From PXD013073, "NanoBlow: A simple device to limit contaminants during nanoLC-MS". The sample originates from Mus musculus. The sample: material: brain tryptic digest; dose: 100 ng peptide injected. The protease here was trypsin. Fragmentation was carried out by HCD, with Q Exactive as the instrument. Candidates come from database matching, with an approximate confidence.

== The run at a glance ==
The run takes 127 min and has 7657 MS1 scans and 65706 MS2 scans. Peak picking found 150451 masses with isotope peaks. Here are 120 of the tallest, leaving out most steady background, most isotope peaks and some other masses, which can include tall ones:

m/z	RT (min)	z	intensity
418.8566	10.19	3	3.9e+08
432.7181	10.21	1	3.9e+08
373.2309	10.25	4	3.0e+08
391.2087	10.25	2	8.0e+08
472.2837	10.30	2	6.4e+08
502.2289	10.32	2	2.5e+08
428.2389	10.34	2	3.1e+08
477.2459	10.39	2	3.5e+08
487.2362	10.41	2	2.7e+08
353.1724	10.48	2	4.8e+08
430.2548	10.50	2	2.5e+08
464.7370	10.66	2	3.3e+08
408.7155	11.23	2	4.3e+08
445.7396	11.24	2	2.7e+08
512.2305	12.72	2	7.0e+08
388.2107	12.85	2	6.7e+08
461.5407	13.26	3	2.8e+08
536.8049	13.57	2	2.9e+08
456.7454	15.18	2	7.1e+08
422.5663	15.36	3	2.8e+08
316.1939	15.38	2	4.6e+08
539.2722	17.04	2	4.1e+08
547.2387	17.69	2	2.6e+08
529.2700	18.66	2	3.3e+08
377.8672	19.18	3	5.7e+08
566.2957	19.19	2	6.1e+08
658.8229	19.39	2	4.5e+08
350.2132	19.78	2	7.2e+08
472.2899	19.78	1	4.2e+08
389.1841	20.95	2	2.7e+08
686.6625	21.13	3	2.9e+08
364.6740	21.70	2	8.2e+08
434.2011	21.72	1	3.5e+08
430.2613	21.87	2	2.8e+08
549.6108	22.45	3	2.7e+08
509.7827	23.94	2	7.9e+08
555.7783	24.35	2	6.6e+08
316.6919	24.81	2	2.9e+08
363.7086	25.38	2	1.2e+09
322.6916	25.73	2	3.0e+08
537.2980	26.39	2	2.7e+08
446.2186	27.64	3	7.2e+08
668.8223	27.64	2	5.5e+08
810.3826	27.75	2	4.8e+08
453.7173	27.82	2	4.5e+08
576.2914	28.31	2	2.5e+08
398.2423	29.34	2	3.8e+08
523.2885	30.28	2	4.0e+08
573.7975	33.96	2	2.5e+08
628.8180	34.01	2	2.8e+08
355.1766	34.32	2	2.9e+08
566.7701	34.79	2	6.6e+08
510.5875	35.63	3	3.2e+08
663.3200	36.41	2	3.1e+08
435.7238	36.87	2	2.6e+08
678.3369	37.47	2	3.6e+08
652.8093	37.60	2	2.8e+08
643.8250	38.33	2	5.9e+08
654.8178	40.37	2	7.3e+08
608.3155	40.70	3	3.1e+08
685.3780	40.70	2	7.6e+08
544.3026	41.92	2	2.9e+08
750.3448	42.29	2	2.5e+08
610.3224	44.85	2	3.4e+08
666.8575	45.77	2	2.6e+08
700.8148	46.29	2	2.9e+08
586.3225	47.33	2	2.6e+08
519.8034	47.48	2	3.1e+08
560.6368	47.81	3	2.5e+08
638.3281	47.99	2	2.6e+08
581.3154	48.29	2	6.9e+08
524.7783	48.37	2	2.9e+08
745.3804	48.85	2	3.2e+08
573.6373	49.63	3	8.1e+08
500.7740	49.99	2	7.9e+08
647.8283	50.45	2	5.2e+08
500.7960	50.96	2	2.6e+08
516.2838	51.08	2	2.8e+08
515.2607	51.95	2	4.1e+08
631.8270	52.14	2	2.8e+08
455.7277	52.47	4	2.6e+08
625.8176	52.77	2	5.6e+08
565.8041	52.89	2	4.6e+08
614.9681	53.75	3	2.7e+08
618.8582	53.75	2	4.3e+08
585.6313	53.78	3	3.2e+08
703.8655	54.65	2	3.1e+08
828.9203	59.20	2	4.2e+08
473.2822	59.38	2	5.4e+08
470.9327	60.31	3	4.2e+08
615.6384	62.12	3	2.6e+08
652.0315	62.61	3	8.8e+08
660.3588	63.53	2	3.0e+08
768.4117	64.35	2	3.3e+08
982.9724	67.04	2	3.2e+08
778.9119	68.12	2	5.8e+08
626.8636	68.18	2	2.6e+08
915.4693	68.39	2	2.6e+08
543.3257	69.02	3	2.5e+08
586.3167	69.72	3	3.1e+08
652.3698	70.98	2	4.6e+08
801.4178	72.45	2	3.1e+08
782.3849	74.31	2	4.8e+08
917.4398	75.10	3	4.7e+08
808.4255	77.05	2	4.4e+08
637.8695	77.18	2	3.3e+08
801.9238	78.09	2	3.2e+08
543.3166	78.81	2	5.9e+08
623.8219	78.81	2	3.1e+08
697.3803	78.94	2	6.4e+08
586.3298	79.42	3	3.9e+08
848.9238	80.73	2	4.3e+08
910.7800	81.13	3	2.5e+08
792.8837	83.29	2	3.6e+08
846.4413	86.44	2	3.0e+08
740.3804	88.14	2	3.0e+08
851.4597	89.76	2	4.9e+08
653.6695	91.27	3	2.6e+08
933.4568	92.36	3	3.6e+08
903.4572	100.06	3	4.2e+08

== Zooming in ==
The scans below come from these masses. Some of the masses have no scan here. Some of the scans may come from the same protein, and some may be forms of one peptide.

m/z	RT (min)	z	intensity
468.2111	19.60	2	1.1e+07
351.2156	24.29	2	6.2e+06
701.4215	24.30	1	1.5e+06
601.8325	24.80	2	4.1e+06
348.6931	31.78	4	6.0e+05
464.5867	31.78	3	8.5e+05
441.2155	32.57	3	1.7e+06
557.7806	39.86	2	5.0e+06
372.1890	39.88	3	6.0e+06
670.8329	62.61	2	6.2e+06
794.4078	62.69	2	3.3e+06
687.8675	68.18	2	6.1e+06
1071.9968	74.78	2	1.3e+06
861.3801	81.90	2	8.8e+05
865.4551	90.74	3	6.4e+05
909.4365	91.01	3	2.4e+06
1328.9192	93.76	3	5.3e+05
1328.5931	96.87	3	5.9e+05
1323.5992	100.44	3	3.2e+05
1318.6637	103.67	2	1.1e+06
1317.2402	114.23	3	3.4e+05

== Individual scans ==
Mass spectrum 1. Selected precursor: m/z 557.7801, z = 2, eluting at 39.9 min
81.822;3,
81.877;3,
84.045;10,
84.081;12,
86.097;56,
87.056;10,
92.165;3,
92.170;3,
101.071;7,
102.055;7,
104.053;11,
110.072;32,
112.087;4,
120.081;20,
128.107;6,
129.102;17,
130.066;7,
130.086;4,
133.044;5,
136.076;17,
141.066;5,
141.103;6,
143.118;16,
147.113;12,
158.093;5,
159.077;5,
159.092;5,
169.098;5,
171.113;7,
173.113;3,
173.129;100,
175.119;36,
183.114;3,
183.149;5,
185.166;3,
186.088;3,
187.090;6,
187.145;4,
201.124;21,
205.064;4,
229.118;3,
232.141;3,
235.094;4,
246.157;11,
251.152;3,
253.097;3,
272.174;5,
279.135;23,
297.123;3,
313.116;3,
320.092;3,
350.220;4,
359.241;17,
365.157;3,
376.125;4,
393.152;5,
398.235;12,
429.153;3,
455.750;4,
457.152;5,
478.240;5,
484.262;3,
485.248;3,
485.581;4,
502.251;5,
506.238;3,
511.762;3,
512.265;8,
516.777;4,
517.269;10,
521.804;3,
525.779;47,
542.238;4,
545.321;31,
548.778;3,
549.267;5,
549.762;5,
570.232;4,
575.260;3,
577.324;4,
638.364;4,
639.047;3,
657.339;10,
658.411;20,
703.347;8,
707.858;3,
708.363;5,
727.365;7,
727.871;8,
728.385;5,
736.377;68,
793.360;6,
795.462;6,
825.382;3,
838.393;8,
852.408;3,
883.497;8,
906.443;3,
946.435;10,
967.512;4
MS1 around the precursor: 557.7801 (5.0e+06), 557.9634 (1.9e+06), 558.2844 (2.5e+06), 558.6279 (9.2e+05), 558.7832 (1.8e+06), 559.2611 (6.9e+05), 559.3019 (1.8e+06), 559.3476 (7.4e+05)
Leading candidate: M[Oxidation]GDHLWIAR
Estimated probability: 0.99
Lower-ranked matches: -
Source protein: Glutamine synthetase (Glul, P15105)
Fragment annotation:
- imm. L/I, 86.097
- parent-CH4SO^2, 525.779
- y1, 175.119
- imm. H, 110.072
- y4, 545.321
- y5, 658.411
- y3, 359.241
- y6^2, 398.235
- y2, 246.157
- imm. M, 104.053
- y6, 795.462
- parent-NH3^2, 549.267
- y1-NH3, 158.093
- b4-CH4SO, 393.152
- b4, 457.152
- imm. W, 159.092
- b2-CH4SO, 141.066
- b5, 570.232
- a5, 542.238
- y7^2, 455.750
- imm. R-NH3, 112.087
- b2, 205.064
- y8, 967.512
- b3, 320.092
- y8^2, 484.262
- a4, 429.153
- b5-CH4SO, 506.238
- parent-H2O^2, 548.778

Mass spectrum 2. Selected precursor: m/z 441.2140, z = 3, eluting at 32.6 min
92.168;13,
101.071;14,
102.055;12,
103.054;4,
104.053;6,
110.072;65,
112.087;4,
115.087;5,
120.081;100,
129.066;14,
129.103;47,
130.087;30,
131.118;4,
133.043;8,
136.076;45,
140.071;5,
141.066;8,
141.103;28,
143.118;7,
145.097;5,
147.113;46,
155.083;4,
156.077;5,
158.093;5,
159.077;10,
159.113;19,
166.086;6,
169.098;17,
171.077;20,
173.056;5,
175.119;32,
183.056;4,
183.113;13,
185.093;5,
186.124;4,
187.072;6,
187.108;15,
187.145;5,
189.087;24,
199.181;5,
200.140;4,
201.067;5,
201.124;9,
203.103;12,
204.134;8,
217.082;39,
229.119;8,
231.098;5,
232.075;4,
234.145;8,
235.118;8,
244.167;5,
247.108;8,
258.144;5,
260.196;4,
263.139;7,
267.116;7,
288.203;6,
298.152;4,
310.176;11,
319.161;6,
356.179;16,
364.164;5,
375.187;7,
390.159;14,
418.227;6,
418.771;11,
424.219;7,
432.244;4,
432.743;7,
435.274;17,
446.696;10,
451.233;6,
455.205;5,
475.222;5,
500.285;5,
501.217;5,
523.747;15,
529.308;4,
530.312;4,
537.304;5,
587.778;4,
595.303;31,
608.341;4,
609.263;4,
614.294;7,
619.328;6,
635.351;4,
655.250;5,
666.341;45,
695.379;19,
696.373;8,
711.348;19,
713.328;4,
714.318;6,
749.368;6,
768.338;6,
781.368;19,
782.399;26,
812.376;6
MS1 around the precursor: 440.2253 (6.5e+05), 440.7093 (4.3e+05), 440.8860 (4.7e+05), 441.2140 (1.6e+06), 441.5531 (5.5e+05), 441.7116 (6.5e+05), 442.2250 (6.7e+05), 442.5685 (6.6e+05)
Leading candidate: FGAPHVSDNYSK
Estimated probability: 0.75
Lower-ranked matches: -
Fragment annotation:
- imm. F, 120.081
- imm. H, 110.072
- y1-H2O, 129.103
- y1, 147.113
- imm. Y, 136.076
- y1-NH3, 130.087
- y9^2, 523.747
- y2, 234.145
- y7, 812.376
- y8^2, 475.222
- y11^2, 587.778

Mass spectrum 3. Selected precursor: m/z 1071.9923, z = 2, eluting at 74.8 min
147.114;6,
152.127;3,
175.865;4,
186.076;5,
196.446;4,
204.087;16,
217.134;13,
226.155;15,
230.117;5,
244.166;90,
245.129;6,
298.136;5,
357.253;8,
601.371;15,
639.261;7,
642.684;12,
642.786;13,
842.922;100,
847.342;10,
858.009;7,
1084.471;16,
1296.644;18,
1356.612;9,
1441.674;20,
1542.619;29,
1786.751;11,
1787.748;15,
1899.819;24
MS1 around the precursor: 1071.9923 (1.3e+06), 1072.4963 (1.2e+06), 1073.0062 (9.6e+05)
Leading candidate: C[Pyro-carbamidomethyl]LSDPGPHPEPGEGEPFIPK
Estimated probability: 0.35
Lower-ranked matches: -
Source protein: Sodium/hydrogen exchanger 1 (Slc9a1, Q61165), if the peptide is right
Fragment annotation:
- y16^2, 842.922
- y2, 244.166
- b15, 1542.619
- b18, 1899.819
- y12, 1296.644
- y2-H2O, 226.155
- y5, 601.371
- b17 iso1, 1787.748
- int. PF-CO, 217.134
- b17, 1786.751
- b8, 847.342
- y3, 357.253
- int. PF, 245.129
- y1, 147.114

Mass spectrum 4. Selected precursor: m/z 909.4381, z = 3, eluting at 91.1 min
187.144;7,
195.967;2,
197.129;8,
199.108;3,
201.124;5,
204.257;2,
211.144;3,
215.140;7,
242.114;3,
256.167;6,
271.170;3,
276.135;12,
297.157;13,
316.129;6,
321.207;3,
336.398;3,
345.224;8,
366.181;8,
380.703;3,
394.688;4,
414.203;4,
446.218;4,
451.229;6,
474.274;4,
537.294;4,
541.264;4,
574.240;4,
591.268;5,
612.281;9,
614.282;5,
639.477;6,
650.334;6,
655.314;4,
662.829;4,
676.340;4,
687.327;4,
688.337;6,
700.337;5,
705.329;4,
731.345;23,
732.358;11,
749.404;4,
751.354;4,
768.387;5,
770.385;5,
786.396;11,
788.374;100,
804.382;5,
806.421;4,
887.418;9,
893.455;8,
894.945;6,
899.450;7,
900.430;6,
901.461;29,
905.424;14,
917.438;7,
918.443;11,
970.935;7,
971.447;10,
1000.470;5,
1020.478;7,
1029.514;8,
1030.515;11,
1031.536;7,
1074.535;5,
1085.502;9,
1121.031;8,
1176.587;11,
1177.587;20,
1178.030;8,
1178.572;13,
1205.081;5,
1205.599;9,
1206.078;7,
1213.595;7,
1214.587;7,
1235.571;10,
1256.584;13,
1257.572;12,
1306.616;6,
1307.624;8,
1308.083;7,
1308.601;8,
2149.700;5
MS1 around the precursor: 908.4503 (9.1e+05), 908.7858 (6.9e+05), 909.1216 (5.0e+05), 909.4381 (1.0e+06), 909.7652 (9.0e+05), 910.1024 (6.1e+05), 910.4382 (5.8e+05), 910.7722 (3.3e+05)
Leading candidate: ITGTNAEVMPAQWEFQIGPC[Carbamidomethyl]EGIR + a sodium ion in place of a proton (+21.982 Da) (site open)
Estimated probability: 0.90
Lower-ranked matches: -
Source protein: Glutamine synthetase (Glul, P15105)
Fragment annotation:
- y7, 788.374
- y8, 901.461
- y6, 731.345
- y15^2, 905.424
- int. PAQ, 297.157
- y22^2, 1256.584
- int. FQ, 276.135
- y10, 1176.587
- b8, 786.396
- y9, 1029.514
- y6^2, 366.181
- y3, 345.224
- b2-H2O, 197.129
- b2, 215.140
- a2, 187.144
- y17^2, 1020.478
- b9, 917.438
- b12, 1213.595
- y16^2, 970.935
- b9-NH3, 900.430
- y8^2, 451.229
- b8-H2O, 768.387
- y4, 474.274
- y7^2, 394.688
- b6-NH3, 541.264
- y11-H2O^2, 655.314
- b7, 687.327

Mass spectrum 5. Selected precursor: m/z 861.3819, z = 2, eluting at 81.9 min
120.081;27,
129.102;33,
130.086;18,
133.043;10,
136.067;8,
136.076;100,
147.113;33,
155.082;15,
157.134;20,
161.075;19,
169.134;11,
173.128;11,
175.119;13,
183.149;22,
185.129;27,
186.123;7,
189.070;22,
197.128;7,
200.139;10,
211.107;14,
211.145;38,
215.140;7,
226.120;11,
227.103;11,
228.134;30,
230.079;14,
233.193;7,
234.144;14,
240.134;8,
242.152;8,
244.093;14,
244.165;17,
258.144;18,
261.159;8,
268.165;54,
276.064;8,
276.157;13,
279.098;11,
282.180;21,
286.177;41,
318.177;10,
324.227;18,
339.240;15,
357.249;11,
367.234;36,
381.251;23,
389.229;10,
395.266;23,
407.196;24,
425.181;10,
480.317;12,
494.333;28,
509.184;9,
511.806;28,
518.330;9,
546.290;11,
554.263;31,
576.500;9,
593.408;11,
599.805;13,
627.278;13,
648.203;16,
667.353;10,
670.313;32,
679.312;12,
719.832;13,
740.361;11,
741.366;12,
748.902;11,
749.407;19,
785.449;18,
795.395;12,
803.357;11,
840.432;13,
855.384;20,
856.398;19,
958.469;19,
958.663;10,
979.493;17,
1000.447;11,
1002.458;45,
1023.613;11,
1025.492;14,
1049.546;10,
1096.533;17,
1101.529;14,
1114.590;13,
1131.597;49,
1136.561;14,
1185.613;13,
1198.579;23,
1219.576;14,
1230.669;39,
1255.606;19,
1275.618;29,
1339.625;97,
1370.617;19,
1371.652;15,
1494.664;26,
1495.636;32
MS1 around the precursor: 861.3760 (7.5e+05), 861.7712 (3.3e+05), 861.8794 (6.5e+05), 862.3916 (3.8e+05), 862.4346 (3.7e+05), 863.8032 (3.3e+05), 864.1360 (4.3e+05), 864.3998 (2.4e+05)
Leading candidate: VQDC[Carbamidomethyl]NFYQIFMEK
Estimated probability: 0.90
Lower-ranked matches: -
Source protein: Ubiquitin carboxyl-terminal hydrolase CYLD (Cyld, Q80TQ2)
Fragment annotation:
- imm. Y, 136.076
- y1, 147.113
- y1-H2O, 129.102
- y4, 554.263
- b2, 228.134
- imm. F, 120.081
- y11, 1494.664
- y3, 407.196
- y7, 958.469
- y2-H2O, 258.144
- y1-NH3, 130.086
- b2-NH3, 211.107
- y9, 1219.576
- y2, 276.157
- y6, 795.395
- y5, 667.353
- imm. C(cam), 133.043
- a2, 200.139
- int. NFY, 425.181

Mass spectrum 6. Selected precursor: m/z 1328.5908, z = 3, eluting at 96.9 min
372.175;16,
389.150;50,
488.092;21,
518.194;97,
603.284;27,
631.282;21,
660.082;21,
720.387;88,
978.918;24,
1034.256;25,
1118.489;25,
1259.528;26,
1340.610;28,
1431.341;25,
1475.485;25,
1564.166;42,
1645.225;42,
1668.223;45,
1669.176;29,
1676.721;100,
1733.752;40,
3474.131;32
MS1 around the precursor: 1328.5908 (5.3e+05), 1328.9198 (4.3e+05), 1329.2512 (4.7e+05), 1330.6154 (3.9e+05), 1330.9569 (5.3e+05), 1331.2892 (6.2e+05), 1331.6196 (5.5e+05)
Leading candidate: C[Carbamidomethyl]VEELPEWNFDGSSTFQSEGSNSDM[Oxidation]YLHPVAMFR at M+1
Estimated probability: 0.20
Lower-ranked matches: C[Carbamidomethyl]VEELPEWNFDGSSTFQSEGSNSN[Deamidated]M[Oxidation]YLHPVAMFR at M+1 (prob. 0.15); C[Carbamidomethyl]VEELPEWNFDGSSTFQSEGSN[Deamidated]SNM[Oxidation]YLHPVAMFR at M+1 (prob. 0.15); C[Carbamidomethyl]VEELPEWN[Deamidated]FDGSSTFQSEGSNSNM[Oxidation]YLHPVAMFR at M+1 (prob. 0.05)
Source protein: Glutamine synthetase (Glul, P15105), if the peptide is right
Fragment annotation for the leading candidate:
- y29^2, 1676.721
- b4, 518.194
- y6, 720.387
- b3, 389.150
- y29-NH3^2, 1668.223
- a5, 603.284
- b5, 631.282
- int. EEL, 372.175

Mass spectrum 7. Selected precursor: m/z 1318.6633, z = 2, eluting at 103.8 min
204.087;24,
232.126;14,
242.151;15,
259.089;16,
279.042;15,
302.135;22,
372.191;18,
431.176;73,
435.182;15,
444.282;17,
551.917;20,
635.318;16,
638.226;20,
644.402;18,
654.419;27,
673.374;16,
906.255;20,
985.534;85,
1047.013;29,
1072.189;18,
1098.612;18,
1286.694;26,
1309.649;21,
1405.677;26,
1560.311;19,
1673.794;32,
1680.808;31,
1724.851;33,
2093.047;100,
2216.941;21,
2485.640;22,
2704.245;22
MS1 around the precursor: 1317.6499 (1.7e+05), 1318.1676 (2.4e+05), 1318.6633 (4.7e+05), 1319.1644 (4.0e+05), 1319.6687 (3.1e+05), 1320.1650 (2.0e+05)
Leading candidate: SDVEIPATVTAFSFEDDSAPLSPLK
Estimated probability: 0.90
Lower-ranked matches: -
Source protein: Gamma-adducin (Add3, Q9QYB5)
Fragment annotation:
- y20, 2093.047
- b4, 431.176
- y16, 1724.851
- y20^2, 1047.013
- y6, 654.419
- y13, 1405.677
- b3, 302.135
- parent-H2O^2, 1309.649
- y4, 444.282

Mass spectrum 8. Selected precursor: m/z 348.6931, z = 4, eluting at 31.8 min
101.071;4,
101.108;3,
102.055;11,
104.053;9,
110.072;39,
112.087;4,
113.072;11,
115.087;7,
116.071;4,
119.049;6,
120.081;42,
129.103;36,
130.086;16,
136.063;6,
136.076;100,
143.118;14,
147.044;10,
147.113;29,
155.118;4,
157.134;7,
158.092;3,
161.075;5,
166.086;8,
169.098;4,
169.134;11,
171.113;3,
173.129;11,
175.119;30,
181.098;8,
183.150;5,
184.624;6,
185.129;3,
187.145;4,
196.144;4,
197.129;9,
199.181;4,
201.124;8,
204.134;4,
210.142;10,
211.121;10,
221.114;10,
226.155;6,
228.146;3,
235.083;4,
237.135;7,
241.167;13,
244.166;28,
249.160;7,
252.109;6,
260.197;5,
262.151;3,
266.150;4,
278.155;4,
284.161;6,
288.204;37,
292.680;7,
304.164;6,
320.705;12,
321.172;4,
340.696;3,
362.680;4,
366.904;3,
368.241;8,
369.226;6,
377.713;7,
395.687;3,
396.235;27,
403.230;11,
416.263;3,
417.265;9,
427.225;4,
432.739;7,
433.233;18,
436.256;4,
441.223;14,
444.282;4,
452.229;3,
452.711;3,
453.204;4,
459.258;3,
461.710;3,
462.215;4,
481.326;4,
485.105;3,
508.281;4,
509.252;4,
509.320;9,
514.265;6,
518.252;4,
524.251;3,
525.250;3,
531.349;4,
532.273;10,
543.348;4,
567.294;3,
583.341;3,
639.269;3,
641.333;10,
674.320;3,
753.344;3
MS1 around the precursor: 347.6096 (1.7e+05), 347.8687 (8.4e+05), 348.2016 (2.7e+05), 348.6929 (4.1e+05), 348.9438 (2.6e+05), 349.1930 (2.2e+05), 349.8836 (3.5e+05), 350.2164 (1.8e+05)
Leading candidate: LNHSYHPVSLPK
Estimated probability: 0.99
Lower-ranked matches: -
Source protein: Ubiquitin carboxyl-terminal hydrolase CYLD (Cyld, Q80TQ2)
Fragment annotation:
- imm. Y, 136.076
- imm. H, 110.072
- y1-H2O, 129.103
- y1, 147.113
- y2, 244.166
- y1-NH3, 130.086
- y6^2, 320.705
- int. PVS, 284.161
- y2-H2O, 226.155
- b9^2, 518.252
- b9-H2O^2, 509.252
- y4, 444.282
- int. PVS-H2O, 266.150
- y5, 543.348
- imm. K, 101.108
- b4, 452.229

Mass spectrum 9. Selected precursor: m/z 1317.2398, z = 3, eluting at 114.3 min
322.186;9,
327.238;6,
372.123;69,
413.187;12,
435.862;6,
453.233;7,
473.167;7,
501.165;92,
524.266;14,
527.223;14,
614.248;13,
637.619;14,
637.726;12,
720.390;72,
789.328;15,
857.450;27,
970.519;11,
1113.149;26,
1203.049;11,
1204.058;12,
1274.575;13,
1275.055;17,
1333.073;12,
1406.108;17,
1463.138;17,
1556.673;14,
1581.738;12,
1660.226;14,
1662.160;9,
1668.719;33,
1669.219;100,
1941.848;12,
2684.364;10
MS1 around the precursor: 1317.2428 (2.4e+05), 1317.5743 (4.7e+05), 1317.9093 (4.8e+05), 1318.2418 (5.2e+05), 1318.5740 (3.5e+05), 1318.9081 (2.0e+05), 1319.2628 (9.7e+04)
Leading candidate: C[Pyro-carbamidomethyl]VEELPEWNFDGSSTFQSEGSNSDMYLHPVAMFR
Estimated probability: 0.40
Lower-ranked matches: -
Source protein: Glutamine synthetase (Glul, P15105), if the peptide is right
Fragment annotation:
- y29^2 iso1, 1669.219
- b4, 501.165
- y6, 720.390
- b3, 372.123
- y29^2, 1668.719
- y7, 857.450
- y29-NH3^2, 1660.226
- int. PEWN, 527.223
- y4, 524.266
- b5, 614.248
- y23^2, 1274.575
- y8, 970.519
- y2, 322.186
- y3, 453.233

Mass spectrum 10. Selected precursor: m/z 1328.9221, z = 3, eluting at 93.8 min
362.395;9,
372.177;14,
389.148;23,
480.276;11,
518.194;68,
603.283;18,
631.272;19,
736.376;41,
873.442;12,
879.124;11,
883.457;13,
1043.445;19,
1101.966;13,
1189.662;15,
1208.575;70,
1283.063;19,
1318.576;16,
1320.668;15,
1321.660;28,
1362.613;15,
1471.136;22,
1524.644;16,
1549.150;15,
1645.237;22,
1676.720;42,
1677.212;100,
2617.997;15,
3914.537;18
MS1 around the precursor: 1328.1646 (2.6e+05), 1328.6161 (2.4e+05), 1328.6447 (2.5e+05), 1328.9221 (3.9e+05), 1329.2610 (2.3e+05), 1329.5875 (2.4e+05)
Leading candidate: C[Carbamidomethyl]VEELPEWNFDGSSTFQSEGSNSN[Deamidated]MYLHPVAM[Oxidation]FR at M+2
Estimated probability: 0.20
Lower-ranked matches: C[Carbamidomethyl]VEELPEWNFDGSSTFQSEGSN[Deamidated]SNMYLHPVAM[Oxidation]FR at M+2 (prob. 0.15); C[Carbamidomethyl]VEELPEWN[Deamidated]FDGSSTFQSEGSNSNMYLHPVAM[Oxidation]FR at M+2 (prob. 0.15)
Source protein: a variant or close relative of Glutamine synthetase (Glul, P15105), if the peptide is right
Fragment annotation for the leading candidate:
- y29^2 iso1, 1677.212
- b4, 518.194
- y29^2, 1676.720
- y6, 736.376
- b3, 389.148
- b5, 631.272
- b8, 1043.445
- a5, 603.283
- int. EEL, 372.177
- y7, 873.442

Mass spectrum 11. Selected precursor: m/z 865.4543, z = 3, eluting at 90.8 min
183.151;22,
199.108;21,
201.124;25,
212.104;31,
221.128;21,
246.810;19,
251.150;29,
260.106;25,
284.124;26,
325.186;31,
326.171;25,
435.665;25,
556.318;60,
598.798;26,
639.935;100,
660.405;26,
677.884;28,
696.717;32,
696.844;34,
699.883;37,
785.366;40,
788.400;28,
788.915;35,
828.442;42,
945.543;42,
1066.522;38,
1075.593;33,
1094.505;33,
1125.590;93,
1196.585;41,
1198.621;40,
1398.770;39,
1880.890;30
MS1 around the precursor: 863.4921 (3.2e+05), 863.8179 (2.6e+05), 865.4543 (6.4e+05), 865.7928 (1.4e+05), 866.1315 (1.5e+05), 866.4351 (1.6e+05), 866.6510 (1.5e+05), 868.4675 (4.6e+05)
Leading candidate: TPVDDKEPQSVPNIEYLLPNIGR
Estimated probability: 0.90
Lower-ranked matches: -
Source protein: Rho GTPase-activating protein 23 (Arhgap23, Q69ZH9)
Fragment annotation:
- b20^2, 1125.590
- y5, 556.318
- y8, 945.543
- b11, 1196.585
- y21^2, 1198.621
- b7, 785.366
- y12, 1398.770
- y12^2, 699.883
- int. PNI, 325.186
- b11^2, 598.798
- b2, 199.108

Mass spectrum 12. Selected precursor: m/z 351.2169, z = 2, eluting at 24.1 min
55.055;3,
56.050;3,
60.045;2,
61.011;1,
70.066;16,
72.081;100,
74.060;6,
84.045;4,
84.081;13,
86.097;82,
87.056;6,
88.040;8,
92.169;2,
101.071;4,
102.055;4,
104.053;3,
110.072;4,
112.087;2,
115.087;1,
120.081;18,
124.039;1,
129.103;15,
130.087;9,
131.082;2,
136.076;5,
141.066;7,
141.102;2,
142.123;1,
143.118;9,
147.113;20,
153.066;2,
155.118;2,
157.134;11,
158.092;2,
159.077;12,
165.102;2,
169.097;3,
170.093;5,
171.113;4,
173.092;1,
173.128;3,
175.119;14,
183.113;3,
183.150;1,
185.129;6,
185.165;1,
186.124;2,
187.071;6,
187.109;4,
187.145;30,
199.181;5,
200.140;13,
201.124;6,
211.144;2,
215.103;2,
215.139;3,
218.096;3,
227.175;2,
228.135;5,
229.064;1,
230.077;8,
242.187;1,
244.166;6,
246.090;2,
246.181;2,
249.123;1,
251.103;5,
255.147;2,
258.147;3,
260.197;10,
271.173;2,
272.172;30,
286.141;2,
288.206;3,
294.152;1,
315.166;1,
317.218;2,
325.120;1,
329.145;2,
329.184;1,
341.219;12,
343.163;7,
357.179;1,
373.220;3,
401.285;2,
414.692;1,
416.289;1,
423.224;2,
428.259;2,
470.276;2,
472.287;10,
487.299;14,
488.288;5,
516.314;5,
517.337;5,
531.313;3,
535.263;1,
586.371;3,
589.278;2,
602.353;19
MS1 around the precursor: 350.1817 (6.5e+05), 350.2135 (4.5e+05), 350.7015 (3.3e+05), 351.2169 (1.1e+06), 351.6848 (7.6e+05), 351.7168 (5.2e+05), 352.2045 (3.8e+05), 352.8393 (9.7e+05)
Leading candidate: VADGLVK
Estimated probability: 0.99
Lower-ranked matches: -
Source protein: Dynactin subunit 3 (Dctn3, Q9Z0Y1)
Fragment annotation:
- imm. V, 72.081
- imm. L/I, 86.097
- y1, 147.113
- y6, 602.353
- y1-H2O, 129.103
- imm. K-NH3, 84.081
- y1-NH3, 130.087
- a2, 143.118
- imm. D, 88.040
- b4, 343.163
- b2, 171.113
- a3, 258.147
- y5, 531.313
- y2, 246.181
- b3, 286.141
- a4, 315.166
- y4, 416.289
- int. ADGL, 357.179

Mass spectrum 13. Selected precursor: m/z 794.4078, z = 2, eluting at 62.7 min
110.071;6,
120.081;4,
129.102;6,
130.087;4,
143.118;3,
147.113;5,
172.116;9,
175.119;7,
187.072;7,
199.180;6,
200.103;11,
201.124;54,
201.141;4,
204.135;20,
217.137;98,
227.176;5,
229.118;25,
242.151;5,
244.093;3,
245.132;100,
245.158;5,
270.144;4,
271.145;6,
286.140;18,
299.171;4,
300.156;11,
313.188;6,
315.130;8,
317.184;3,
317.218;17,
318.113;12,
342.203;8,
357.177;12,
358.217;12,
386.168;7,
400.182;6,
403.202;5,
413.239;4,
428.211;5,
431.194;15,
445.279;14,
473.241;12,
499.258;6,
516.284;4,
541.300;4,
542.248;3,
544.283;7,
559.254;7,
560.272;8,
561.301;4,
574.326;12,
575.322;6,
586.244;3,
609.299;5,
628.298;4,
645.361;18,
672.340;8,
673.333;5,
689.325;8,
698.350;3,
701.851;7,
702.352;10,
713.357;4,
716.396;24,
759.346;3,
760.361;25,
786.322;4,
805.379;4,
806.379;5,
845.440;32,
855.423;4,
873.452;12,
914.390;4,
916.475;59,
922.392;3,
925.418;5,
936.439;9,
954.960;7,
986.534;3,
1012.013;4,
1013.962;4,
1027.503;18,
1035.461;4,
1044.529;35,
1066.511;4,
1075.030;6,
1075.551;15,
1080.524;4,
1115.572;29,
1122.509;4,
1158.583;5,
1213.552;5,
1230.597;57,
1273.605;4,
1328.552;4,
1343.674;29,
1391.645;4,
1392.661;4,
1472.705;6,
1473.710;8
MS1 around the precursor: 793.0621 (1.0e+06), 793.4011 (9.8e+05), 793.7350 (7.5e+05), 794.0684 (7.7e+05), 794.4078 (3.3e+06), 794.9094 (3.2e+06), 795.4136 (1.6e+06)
Leading candidate: MLIDAQAEAAEQLGK
Estimated probability: 0.99
Lower-ranked matches: -
Source protein: Rap1 GTPase-GDP dissociation stimulator 1 (Rap1gds1, E9Q912)
Fragment annotation:
- b2, 245.132
- a2, 217.137
- y9, 916.475
- y12, 1230.597
- int. ID-CO, 201.124
- y10, 1044.529
- y8, 845.440
- y11, 1115.572
- y13, 1343.674
- int. ID, 229.118
- y7, 716.396
- y2, 204.135
- y6, 645.361
- y10-NH3, 1027.503
- y3, 317.218
- y4, 445.279
- b4, 473.241
- b3, 358.217
- y5, 574.326
- int. IDA, 300.156
- int. AQ, 200.103
- int. LID, 342.203
- b6, 672.340
- int. DAQ, 315.130
- b5, 544.283
- int. DA, 187.072
- int. DAQA, 386.168
- y1-H2O, 129.102
- int. LI-CO, 199.180
- int. AQAE, 400.182
- int. QL, 242.151
- y1, 147.113
- int. LI, 227.176
- a5, 516.284
- y1-NH3, 130.087
- int. QLG, 299.171
- int. LIDA, 413.239

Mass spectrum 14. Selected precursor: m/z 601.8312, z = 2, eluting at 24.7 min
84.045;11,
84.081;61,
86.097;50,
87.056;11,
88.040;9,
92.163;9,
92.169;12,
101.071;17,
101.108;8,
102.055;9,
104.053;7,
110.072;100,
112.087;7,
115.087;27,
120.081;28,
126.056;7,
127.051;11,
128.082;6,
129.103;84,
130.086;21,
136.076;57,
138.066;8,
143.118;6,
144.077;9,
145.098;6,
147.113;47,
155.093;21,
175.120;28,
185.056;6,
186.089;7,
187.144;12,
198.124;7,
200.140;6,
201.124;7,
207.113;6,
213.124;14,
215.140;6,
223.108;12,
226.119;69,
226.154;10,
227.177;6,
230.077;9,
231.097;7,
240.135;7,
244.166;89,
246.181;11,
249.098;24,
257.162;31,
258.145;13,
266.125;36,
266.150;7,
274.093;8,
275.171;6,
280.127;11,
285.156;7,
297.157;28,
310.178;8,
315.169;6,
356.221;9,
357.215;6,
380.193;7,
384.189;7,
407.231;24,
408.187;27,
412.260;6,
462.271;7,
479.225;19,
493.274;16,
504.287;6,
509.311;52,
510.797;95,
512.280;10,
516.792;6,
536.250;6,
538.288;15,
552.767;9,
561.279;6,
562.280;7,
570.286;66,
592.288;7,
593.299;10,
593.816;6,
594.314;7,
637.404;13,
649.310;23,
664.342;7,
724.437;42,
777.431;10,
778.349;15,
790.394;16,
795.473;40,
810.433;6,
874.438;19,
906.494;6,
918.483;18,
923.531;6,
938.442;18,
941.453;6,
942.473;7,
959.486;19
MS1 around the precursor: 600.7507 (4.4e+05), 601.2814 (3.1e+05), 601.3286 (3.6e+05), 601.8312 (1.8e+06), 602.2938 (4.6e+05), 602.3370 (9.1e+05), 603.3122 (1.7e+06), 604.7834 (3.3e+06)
Leading candidate: [Gln->pyro-Glu]-QAPQASKPPAPK
Estimated probability: 0.99
Lower-ranked matches: -
Source protein: Oxidation resistance protein 1 (Oxr1, Q4KMM3)
Fragment annotation:
- y10^2, 510.797
- y2, 244.166
- y1-H2O, 129.103
- imm. K-NH3, 84.081
- y5, 509.311
- y1, 147.113
- y7, 724.437
- y8, 795.473
- int. APQ, 297.157
- b4, 408.187
- y1-NH3, 130.086
- b5, 479.225
- b10, 959.486
- imm. Q, 101.071
- y6, 637.404
- a1, 84.045
- b3, 280.127
- y2-H2O, 226.154
- int. PQASK, 512.280
- imm. K, 101.108
- a4, 380.193
- int. PPA, 266.150
- y9^2, 462.271
- int. PQAS, 384.189
- b10-NH3, 942.473
- y4, 412.260
- y9, 923.531

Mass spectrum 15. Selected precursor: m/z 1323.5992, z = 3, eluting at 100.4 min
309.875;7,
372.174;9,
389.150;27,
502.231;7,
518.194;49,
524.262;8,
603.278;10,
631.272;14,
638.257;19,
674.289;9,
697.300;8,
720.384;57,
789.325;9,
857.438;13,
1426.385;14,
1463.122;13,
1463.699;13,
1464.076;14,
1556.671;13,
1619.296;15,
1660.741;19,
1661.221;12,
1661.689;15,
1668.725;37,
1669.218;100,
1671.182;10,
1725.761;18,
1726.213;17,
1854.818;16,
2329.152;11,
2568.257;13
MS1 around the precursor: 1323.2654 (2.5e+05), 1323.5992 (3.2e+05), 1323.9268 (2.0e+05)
Leading candidate: C[Carbamidomethyl]VEELPEWN[Deamidated]FDGSSTFQSEGSNSNMYLHPVAMFR at M+2
Estimated probability: 0.15
Lower-ranked matches: C[Carbamidomethyl]VEELPEWNFDGSSTFQSEGSNSN[Deamidated]MYLHPVAMFR at M+2 (prob. 0.15); C[Carbamidomethyl]VEELPEWNFDGSSTFQSEGSN[Deamidated]SNMYLHPVAMFR at M+2 (prob. 0.15); C[Carbamidomethyl]VEELPEWNFDGSSTFQSEGSNSNMYLHPVAMFR at M+3 (prob. 0.05)
Source protein: a variant or close relative of Glutamine synthetase (Glul, P15105), if the peptide is right
Fragment annotation for the leading candidate:
- y29^2 iso1, 1669.218
- y6, 720.384
- b4, 518.194
- y29^2, 1668.725
- b3, 389.150
- b5, 631.272
- y7, 857.438
- a5, 603.278
- int. EEL, 372.174
- y4, 524.262

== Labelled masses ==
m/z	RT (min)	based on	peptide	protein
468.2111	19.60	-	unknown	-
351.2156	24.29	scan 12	VADGLVK	Dctn3
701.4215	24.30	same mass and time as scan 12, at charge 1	VADGLVK	Dctn3
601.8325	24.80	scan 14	[Gln->pyro-Glu]-QAPQASKPPAPK	Oxr1
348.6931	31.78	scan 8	LNHSYHPVSLPK	Cyld
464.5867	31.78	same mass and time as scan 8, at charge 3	LNHSYHPVSLPK	Cyld
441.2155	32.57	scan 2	FGAPHVSDNYSK (uncertain)	-
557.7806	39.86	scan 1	M[Oxidation]GDHLWIAR	Glul
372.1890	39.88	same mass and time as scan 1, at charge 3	M[Oxidation]GDHLWIAR	Glul
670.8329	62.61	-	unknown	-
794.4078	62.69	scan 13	MLIDAQAEAAEQLGK	Rap1gds1
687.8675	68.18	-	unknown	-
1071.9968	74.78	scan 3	C[Pyro-carbamidomethyl]LSDPGPHPEPGEGEPFIPK (only a guess)	Slc9a1, if the peptide is right
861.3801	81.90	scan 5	VQDC[Carbamidomethyl]NFYQIFMEK	Cyld
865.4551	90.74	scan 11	TPVDDKEPQSVPNIEYLLPNIGR	Arhgap23
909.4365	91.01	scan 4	ITGTNAEVMPAQWEFQIGPC[Carbamidomethyl]EGIR + a sodium ion in place of a proton (+21.982 Da) (site open)	Glul
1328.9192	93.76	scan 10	C[Carbamidomethyl]VEELPEWNFDGSSTFQSEGSNSN[Deamidated]MYLHPVAM[Oxidation]FR at M+2 (only a guess)	a variant or close relative of Glul, if the peptide is right
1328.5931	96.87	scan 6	C[Carbamidomethyl]VEELPEWNFDGSSTFQSEGSNSDM[Oxidation]YLHPVAMFR at M+1 (only a guess)	Glul, if the peptide is right
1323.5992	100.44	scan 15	C[Carbamidomethyl]VEELPEWN[Deamidated]FDGSSTFQSEGSNSNMYLHPVAMFR at M+2 (only a guess)	a variant or close relative of Glul, if the peptide is right
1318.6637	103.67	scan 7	SDVEIPATVTAFSFEDDSAPLSPLK	Add3
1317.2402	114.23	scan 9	C[Pyro-carbamidomethyl]VEELPEWNFDGSSTFQSEGSNSDMYLHPVAMFR (only a guess)	Glul, if the peptide is right

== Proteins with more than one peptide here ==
- Scans 1 and 4: 2 peptides of Glutamine synthetase (Glul, P15105). These scans cover residues 190-222 of its 373 residues. Scans 6, 9, 10 and 15 may belong here too.
- Scans 5 and 8: 2 peptides of Ubiquitin carboxyl-terminal hydrolase CYLD (Cyld, Q80TQ2). These scans cover residues 705-717 and 827-838 of its 952 residues.